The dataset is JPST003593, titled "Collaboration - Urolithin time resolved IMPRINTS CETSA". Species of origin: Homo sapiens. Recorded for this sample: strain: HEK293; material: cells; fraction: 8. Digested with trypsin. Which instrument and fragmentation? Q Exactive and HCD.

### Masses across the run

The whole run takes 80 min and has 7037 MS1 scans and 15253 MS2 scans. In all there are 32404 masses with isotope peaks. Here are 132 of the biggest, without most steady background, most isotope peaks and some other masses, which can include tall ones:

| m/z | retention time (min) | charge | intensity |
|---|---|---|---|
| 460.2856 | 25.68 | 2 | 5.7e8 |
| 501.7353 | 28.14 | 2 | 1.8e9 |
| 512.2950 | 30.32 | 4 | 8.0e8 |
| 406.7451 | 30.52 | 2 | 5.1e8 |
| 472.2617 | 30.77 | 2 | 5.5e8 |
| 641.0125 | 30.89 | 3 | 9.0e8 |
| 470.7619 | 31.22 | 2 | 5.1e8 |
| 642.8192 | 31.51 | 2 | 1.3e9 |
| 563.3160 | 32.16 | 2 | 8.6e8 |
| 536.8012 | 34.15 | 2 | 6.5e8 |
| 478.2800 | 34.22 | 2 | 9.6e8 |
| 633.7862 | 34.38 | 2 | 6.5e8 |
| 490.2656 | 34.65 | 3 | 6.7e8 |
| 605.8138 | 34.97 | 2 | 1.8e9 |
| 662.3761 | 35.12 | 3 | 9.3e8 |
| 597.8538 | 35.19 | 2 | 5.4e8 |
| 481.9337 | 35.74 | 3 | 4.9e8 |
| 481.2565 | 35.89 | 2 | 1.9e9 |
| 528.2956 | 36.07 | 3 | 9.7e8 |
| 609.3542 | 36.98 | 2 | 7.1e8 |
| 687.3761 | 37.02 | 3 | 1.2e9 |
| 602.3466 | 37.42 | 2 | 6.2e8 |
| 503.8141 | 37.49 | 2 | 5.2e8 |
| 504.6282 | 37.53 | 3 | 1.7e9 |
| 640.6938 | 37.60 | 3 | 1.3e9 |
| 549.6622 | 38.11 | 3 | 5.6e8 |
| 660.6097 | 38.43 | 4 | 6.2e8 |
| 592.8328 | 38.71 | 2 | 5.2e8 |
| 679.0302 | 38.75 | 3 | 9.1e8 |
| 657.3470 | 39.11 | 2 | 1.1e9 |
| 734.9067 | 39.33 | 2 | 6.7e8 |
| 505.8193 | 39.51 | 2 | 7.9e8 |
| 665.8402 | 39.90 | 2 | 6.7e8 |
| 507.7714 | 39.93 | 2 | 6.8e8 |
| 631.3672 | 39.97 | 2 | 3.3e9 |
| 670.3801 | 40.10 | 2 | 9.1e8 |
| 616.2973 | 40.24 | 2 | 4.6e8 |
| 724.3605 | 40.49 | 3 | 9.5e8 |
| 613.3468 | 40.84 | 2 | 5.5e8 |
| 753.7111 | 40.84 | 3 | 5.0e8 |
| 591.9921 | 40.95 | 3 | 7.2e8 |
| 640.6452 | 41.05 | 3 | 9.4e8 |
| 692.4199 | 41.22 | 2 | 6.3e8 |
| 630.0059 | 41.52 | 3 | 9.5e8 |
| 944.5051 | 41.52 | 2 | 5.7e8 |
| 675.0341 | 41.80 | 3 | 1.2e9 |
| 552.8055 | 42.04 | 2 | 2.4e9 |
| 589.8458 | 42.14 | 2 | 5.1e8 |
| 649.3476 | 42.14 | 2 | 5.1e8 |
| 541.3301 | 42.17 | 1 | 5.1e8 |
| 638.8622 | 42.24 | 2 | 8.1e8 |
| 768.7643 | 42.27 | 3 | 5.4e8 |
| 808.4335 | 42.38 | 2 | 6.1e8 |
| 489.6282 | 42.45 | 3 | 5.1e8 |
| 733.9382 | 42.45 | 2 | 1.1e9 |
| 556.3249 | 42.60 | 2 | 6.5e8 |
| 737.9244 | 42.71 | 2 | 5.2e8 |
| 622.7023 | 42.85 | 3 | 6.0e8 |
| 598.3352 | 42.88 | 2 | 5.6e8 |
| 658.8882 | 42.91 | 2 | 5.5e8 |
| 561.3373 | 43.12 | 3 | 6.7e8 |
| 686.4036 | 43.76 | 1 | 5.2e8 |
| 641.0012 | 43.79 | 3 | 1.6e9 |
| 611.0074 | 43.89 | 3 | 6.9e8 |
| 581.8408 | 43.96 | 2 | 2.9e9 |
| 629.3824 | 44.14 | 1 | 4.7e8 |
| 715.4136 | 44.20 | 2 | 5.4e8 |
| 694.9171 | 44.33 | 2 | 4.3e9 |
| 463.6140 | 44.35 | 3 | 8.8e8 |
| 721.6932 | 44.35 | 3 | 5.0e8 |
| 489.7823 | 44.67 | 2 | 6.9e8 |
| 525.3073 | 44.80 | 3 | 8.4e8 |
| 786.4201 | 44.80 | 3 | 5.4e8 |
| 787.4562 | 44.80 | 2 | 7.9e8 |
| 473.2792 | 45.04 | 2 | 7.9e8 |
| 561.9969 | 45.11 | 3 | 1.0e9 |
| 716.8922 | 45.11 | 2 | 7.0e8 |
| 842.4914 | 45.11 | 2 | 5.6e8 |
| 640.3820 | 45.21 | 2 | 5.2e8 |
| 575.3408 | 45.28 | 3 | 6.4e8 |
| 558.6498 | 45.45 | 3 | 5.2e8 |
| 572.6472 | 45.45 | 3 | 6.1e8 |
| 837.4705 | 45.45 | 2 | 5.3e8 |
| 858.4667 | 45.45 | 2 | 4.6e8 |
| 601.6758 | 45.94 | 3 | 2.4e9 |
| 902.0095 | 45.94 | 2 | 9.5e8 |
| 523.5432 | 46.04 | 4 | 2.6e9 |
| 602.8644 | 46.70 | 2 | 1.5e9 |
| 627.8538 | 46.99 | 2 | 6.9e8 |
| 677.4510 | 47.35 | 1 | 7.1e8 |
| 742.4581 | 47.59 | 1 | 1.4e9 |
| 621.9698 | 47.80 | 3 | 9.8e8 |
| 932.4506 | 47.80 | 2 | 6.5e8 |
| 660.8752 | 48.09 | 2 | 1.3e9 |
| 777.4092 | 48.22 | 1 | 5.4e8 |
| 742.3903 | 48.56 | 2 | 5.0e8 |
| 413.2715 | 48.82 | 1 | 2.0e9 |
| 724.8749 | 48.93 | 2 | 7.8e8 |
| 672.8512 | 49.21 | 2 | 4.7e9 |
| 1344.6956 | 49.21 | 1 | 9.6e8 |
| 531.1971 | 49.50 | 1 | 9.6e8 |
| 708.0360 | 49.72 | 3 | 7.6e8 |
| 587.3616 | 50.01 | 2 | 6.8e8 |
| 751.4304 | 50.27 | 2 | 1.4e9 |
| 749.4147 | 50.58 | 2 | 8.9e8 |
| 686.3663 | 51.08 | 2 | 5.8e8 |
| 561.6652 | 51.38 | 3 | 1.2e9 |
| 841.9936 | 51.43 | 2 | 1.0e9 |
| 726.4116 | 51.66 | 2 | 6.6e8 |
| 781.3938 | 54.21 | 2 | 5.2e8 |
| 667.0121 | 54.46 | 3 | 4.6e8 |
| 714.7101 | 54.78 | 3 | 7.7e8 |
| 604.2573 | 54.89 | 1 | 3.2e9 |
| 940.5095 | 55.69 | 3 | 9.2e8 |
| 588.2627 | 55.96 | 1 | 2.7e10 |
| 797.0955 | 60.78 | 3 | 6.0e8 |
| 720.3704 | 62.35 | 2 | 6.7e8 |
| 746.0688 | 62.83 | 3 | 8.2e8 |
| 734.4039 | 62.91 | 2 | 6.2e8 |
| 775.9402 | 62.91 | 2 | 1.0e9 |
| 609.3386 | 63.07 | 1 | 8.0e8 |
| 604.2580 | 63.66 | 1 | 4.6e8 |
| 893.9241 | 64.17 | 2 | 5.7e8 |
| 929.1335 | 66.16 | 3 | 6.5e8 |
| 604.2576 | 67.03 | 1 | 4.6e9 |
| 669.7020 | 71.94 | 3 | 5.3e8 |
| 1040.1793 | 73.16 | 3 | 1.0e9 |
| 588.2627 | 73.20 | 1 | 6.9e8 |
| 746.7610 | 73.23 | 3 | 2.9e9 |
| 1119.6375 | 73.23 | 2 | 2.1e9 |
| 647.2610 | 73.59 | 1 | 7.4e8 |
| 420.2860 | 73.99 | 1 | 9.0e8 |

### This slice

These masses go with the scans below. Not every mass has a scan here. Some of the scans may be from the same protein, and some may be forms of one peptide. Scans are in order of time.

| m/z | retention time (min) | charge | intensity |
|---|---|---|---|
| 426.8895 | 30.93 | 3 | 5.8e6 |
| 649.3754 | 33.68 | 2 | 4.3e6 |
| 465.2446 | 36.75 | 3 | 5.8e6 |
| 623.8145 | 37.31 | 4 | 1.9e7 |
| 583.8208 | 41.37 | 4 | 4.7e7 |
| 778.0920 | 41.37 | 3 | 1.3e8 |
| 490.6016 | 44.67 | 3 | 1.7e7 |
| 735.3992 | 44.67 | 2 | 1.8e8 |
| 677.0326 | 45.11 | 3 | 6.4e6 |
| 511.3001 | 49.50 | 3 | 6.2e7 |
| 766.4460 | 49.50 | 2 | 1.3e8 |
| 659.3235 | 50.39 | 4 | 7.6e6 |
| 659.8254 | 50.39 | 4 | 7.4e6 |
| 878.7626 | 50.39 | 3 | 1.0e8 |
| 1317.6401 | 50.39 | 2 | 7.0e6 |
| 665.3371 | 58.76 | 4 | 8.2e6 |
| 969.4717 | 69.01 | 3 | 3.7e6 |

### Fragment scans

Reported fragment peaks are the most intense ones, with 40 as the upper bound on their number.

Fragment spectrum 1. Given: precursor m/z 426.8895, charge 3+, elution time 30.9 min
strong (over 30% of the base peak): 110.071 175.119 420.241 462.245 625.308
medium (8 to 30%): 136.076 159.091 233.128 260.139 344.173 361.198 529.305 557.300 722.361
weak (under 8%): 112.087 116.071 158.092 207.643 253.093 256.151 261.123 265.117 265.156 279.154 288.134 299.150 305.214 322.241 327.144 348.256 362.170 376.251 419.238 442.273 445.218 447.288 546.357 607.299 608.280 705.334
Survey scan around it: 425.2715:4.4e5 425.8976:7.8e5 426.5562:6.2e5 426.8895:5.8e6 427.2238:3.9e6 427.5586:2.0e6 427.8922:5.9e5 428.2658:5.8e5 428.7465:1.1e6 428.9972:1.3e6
Fragment annotation: 175.119 y1; 361.198 y2; 462.245 y3; 625.308 y4; 722.361 y5; 420.241 b1; 557.300 b2; 279.154 b2(2+); 158.092 y1-NH3; 344.173 y2-NH3; 445.218 y3-NH3; 607.299 y4-H2O; 608.280 y4-NH3; 705.334 y5-NH3; 529.305 a2; 233.128 internal PY-CO; 260.139 internal TW-CO; 261.123 internal PY; 265.117 internal YT; 288.134 internal TW; 362.170 internal PYT; 110.071 H immonium; 112.087 R-NH3 immonium; 136.076 Y immonium; 159.091 W immonium; 305.214 intact tag
Best hit: (tmtpro)-DHPYTWR
Reliability: firm, 99%
From: Protein phosphatase methylesterase 1 (PPME1, Q9Y570)

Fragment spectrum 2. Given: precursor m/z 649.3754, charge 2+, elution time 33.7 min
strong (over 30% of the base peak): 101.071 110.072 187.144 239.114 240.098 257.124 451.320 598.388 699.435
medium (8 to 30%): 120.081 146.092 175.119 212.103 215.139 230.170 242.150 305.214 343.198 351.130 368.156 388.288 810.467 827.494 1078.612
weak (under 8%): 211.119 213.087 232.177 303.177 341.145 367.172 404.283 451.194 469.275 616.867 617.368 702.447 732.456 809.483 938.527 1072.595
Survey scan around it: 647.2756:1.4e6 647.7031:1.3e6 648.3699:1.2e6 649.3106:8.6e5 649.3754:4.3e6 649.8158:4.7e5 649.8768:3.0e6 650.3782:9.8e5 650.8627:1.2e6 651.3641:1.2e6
Fragment annotation: 451.320 y1; 598.388 y2; 699.435 y3; 827.494 y4; 215.139 b2; 343.198 b3; 809.483 y4-H2O; 810.467 y4-NH3; 938.527 y5-NH3; 469.275 y5-H2O(2+); 187.144 a2; 242.150 internal LQ; 257.124 internal QQ; 101.071 Q immonium; 120.081 F immonium; 305.214 intact tag
Best hit: TLQQQTFK(tmtpro)
Reliability: firm, 99%
From: UV excision repair protein RAD23 homolog A (RAD23A, P54725) (or a close relative)

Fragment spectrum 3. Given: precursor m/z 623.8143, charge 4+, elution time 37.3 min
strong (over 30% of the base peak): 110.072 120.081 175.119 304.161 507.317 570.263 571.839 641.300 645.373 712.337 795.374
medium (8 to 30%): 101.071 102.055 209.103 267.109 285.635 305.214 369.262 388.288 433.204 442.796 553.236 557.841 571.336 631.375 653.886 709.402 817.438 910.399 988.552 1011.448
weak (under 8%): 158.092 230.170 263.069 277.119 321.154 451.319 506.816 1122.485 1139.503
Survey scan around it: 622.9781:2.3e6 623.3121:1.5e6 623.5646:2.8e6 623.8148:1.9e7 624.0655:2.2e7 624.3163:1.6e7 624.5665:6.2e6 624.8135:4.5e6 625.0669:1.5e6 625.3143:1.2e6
Fragment annotation: 175.119 y1; 304.161 y2; 433.204 y3; 570.263 y4; 285.635 y4(2+); 641.300 y5; 321.154 y5(2+); 712.337 y6; 369.262 b1(2+); 442.796 b2(2+); 507.317 b3(2+); 571.839 b4(2+); 645.373 b5(2+); 709.402 b6(2+); 817.438 b8(2+); 158.092 y1-NH3; 553.236 y4-NH3; 277.119 y4-NH3(2+); 795.374 y7-CH4SO; 910.399 y8-CH4SO; 1011.448 y9-CH4SO; 1139.503 y10-CH4SO; 209.103 internal AH; 263.069 internal DM(ox); 267.109 internal HE; 101.071 Q immonium; 102.055 E immonium; 110.072 H immonium; 120.081 F immonium; 305.214 intact tag
Best hit: (tmtpro)-K(tmtpro)FEEFQTDM(ox)AAHEER
Reliability: firm, 99%
From: Spectrin alpha chain, non-erythrocytic 1 (SPTAN1, Q13813)

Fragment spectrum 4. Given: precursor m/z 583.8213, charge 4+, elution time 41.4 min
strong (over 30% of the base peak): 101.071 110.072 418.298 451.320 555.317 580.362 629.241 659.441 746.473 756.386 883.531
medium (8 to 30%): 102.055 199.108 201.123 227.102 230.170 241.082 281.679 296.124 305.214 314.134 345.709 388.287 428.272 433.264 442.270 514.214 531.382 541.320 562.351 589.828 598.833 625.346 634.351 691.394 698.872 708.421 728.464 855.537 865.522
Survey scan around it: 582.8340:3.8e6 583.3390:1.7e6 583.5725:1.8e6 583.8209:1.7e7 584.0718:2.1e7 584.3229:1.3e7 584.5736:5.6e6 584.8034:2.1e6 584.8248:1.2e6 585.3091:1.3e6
Fragment annotation: 451.320 y1; 580.362 y2; 708.421 y3; 418.298 b1; 531.382 b2; 659.441 b3; 746.473 b4; 883.531 b5; 442.270 b5(2+); 555.317 b7(2+); 598.833 b8(2+); 634.351 b9(2+); 698.872 b10(2+); 756.386 b11(2+); 562.351 y2-H2O; 281.679 y2-H2O(2+); 691.394 y3-NH3; 345.709 y3-H2O(2+); 728.464 b4-H2O; 865.522 b5-H2O; 433.264 b5-H2O(2+); 589.828 b8-H2O(2+); 625.346 b9-H2O(2+); 855.537 a5; 199.108 internal PE-CO; 227.102 internal PE; 296.124 internal PES-H2O; 314.134 internal PES; 514.214 internal PESAE; 629.241 internal PESAED; 101.071 Q immonium; 102.055 E immonium; 110.072 H immonium; 305.214 intact tag
Best hit: (tmtpro)-LIQSHPESAEDLQEK(tmtpro)
Reliability: firm, 99%
From: Spectrin alpha chain, non-erythrocytic 1 (SPTAN1, Q13813)

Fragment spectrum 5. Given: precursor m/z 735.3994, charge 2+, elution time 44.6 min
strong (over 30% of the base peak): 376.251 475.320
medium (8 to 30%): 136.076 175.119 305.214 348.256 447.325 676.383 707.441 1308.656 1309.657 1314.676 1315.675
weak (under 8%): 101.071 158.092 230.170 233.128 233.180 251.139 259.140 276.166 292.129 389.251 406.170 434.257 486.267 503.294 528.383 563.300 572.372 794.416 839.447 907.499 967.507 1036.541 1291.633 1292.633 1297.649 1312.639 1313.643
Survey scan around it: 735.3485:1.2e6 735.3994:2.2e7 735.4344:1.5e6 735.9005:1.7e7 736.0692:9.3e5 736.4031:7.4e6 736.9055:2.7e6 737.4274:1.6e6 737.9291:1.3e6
Fragment annotation: 175.119 y1; 276.166 y2; 389.251 y3; 503.294 y4; 794.416 y6; 907.499 y7; 1036.541 y8; 434.257 b1; 563.300 b2; 676.383 b3; 839.447 b4; 967.507 b5; 158.092 y1-NH3; 259.140 y2-NH3; 486.267 y4-NH3; 101.071 Q immonium; 136.076 Y immonium; 305.214 intact tag
Best hit: (tmtpro)-EELYQNLTR
Reliability: firm, 99%
From: Spectrin alpha chain, non-erythrocytic 1 (SPTAN1, Q13813)

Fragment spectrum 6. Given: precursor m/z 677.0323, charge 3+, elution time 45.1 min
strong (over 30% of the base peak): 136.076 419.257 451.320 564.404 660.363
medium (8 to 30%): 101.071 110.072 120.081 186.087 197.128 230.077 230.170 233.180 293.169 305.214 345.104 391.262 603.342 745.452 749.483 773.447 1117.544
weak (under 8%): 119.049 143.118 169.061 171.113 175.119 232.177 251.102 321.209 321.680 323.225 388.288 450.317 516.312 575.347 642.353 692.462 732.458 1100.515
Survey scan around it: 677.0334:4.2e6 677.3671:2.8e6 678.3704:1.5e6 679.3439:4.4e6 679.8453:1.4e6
Fragment annotation: 451.320 y1; 564.404 y2; 692.462 y3; 749.483 y4; 419.257 b1; 516.312 b2; 603.342 b3; 660.363 b4; 773.447 b5; 1117.544 b8; 732.458 y4-NH3; 642.353 b4-H2O; 1100.515 b8-NH3; 391.262 a1; 575.347 a3; 745.452 a5; 143.118 internal GI-CO; 171.113 internal GI; 186.087 internal GQ; 230.077 internal ND; 345.104 internal NDD; 101.071 Q immonium; 136.076 Y immonium; 305.214 intact tag
Best hit: (tmtpro)-NPSGINDDYGQLK(tmtpro)
Reliability: firm, 99%
From: Nibrin (NBN, O60934)

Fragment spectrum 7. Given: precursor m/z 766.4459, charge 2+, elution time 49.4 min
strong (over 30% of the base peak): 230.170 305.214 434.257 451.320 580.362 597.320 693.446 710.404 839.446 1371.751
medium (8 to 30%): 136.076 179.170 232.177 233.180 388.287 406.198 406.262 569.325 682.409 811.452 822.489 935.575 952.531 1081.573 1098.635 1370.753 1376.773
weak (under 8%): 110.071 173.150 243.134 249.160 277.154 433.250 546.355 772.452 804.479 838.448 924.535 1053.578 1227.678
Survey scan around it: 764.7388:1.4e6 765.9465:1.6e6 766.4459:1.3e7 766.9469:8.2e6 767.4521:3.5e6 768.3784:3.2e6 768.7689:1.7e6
Fragment annotation: 451.320 y1; 580.362 y2; 693.446 y3; 822.489 y4; 935.575 y5; 1098.635 y6; 434.257 b1; 597.320 b2; 710.404 b3; 839.446 b4; 952.531 b5; 1081.573 b6; 804.479 y4-H2O; 406.262 a1; 569.325 a2; 682.409 a3; 811.452 a4; 924.535 a5; 1053.578 a6; 243.134 internal LE; 249.160 internal YL-CO; 277.154 internal YL; 406.198 internal YLE; 136.076 Y immonium; 305.214 intact tag
Best hit: (tmtpro)-EYLELEK(tmtpro)
Reliability: firm, 99%
From: Protein HEXIM1 (HEXIM1, O94992)

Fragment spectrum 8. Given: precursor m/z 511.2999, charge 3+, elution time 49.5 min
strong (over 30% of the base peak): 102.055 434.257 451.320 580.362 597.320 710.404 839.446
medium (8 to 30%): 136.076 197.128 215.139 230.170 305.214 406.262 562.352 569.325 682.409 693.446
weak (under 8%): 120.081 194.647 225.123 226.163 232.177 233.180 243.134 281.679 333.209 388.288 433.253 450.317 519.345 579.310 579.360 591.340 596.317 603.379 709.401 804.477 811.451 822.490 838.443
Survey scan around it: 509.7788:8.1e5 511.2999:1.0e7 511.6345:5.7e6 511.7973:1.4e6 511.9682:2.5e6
The same neutral mass as scan 7, at another charge and at about the same time. Recurring here: scan 7's b1, b2, b3, b4, y1, y2, y3 and y4.
Fragment annotation: 451.320 y1; 226.163 y1(2+); 580.362 y2; 693.446 y3; 822.490 y4; 434.257 b1; 597.320 b2; 710.404 b3; 839.446 b4; 562.352 y2-H2O; 281.679 y2-H2O(2+); 804.477 y4-H2O; 579.310 b2-H2O; 406.262 a1; 569.325 a2; 682.409 a3; 811.451 a4; 215.139 internal LE-CO; 225.123 internal LE-H2O; 243.134 internal LE; 102.055 E immonium; 136.076 Y immonium; 305.214 intact tag
Best hit: (tmtpro)-EYLELEK(tmtpro)
Reliability: firm, 99%
From: Protein HEXIM1 (HEXIM1, O94992)

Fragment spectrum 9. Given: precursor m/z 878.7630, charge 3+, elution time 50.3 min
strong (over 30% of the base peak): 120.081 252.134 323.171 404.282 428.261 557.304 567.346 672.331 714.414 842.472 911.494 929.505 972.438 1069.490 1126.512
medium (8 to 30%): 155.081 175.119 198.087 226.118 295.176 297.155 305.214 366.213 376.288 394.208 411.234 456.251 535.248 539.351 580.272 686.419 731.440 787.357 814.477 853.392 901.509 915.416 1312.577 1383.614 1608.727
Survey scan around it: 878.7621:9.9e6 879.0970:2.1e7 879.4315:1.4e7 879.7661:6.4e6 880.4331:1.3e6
Fragment annotation: 175.119 y1; 428.261 y4; 557.304 y5; 672.331 y6; 787.357 y7; 915.416 y9; 972.438 y10; 1069.490 y11; 535.248 y11(2+); 1126.512 y12; 1312.577 y14; 1383.614 y15; 1608.727 y18; 853.392 y19(2+); 404.282 b1; 567.346 b2; 714.414 b3; 842.472 b4; 929.505 b5; 411.234 y4-NH3; 911.494 b5-H2O; 376.288 a1; 539.351 a2; 686.419 a3; 814.477 a4; 901.509 a5; 155.081 internal PG; 226.118 internal PGA; 252.134 internal PPG; 297.155 internal PGAA; 323.171 internal PPGA; 394.208 internal PPGAA; 120.081 F immonium; 305.214 intact tag
Best hit: (tmtpro)-VYFQSPPGAAGEGPGGADDEGPVR
Reliability: firm, 99%
From: Protein phosphatase 1 regulatory subunit 14B (PPP1R14B, Q96C90)

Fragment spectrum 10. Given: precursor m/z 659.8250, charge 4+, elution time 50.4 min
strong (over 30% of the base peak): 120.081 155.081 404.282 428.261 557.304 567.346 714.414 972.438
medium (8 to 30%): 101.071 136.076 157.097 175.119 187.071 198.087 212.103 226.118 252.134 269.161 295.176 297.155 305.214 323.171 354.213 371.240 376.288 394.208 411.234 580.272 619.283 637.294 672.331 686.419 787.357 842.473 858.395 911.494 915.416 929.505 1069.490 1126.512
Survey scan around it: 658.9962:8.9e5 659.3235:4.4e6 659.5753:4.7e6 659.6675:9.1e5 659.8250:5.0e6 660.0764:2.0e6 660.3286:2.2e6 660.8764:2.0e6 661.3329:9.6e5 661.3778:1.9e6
Fragment annotation: 175.119 y1; 371.240 y3; 428.261 y4; 557.304 y5; 672.331 y6; 787.357 y7; 858.395 y8; 915.416 y9; 972.438 y10; 1069.490 y11; 1126.512 y12; 404.282 b1; 567.346 b2; 714.414 b3; 842.473 b4; 929.505 b5; 354.213 y3-NH3; 411.234 y4-NH3; 911.494 b5-H2O; 376.288 a1; 686.419 a3; 155.081 internal PG; 187.071 internal GE; 212.103 internal GPG; 226.118 internal PGA; 252.134 internal PPG; 297.155 internal PGAA; 323.171 internal PPGA; 394.208 internal PPGAA; 101.071 Q immonium; 120.081 F immonium; 136.076 Y immonium; 305.214 intact tag
Best hit: (tmtpro)-VYFQSPPGAAGEGPGGADDEGPVR picked at isotope +2
Reliability: firm, 99%
From: Protein phosphatase 1 regulatory subunit 14B (PPP1R14B, Q96C90)

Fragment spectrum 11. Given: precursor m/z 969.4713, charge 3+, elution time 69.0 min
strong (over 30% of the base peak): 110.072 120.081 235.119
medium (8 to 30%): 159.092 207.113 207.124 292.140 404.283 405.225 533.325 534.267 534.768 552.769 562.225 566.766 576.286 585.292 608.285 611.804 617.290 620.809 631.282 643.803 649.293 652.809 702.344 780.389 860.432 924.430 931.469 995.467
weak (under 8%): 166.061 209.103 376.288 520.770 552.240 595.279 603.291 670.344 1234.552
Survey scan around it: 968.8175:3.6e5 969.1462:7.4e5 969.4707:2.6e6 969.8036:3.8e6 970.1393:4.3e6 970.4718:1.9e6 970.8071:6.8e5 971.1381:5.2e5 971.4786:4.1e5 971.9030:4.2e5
Fragment annotation: 1234.552 y10; 404.283 b1; 533.325 b2; 924.430 b5; 995.467 b6; 566.766 b7(2+); 617.290 b8(2+); 652.809 b9(2+); 702.344 b10(2+); 780.389 b12(2+); 860.432 b5-CH4SO; 931.469 b6-CH4SO; 608.285 b8-H2O(2+); 643.803 b9-H2O(2+); 376.288 a1; 207.124 internal PH-CO; 209.103 internal AH; 235.119 internal PH; 292.140 internal PHG; 405.225 internal GIPH; 534.267 internal PHGLE; 649.293 internal PHGLED; 110.072 H immonium; 120.081 F immonium; 159.092 W immonium
Best hit: (tmtpro)-VEM(ox)EDAHTAVVGIPHGLEDWSFF
Reliability: good, 90%
From: Protein phosphatase 1B (PPM1B, O75688)

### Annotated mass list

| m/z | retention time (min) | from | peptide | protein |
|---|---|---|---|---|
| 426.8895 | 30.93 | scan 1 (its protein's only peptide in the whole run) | (tmtpro)-DHPYTWR | PPME1 (rests on one peptide) |
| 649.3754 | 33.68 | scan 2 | TLQQQTFK(tmtpro) | RAD23A (or a close relative) |
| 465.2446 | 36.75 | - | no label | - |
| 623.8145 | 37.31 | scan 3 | (tmtpro)-K(tmtpro)FEEFQTDM(ox)AAHEER | SPTAN1 |
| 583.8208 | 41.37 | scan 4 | (tmtpro)-LIQSHPESAEDLQEK(tmtpro) | SPTAN1 |
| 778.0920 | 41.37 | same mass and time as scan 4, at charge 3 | (tmtpro)-LIQSHPESAEDLQEK(tmtpro) | SPTAN1 |
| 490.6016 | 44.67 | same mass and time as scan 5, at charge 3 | (tmtpro)-EELYQNLTR | SPTAN1 |
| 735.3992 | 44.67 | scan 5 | (tmtpro)-EELYQNLTR | SPTAN1 |
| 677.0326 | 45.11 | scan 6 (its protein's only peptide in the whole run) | (tmtpro)-NPSGINDDYGQLK(tmtpro) | NBN (rests on one peptide) |
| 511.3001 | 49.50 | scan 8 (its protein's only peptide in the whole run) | (tmtpro)-EYLELEK(tmtpro) | HEXIM1 (rests on one peptide) |
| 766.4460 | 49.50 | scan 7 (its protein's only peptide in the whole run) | (tmtpro)-EYLELEK(tmtpro) | HEXIM1 (rests on one peptide) |
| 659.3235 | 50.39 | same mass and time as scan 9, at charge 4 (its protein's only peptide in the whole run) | (tmtpro)-VYFQSPPGAAGEGPGGADDEGPVR | PPP1R14B (rests on one peptide) |
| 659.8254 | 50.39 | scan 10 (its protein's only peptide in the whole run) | (tmtpro)-VYFQSPPGAAGEGPGGADDEGPVR picked at isotope +2 | PPP1R14B (rests on one peptide) |
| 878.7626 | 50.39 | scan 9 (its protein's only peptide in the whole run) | (tmtpro)-VYFQSPPGAAGEGPGGADDEGPVR | PPP1R14B (rests on one peptide) |
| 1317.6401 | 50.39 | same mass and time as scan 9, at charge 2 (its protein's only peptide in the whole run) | (tmtpro)-VYFQSPPGAAGEGPGGADDEGPVR | PPP1R14B (rests on one peptide) |
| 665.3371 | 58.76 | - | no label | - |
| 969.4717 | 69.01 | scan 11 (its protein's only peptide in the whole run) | (tmtpro)-VEM(ox)EDAHTAVVGIPHGLEDWSFF | PPM1B (rests on one peptide) |

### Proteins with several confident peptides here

- Scans 3, 4 and 5: 3 peptides of Spectrin alpha chain, non-erythrocytic 1 (SPTAN1, Q13813). These scans cover residues 190-204, 1299-1313 and 2427-2435 of its 2472 residues.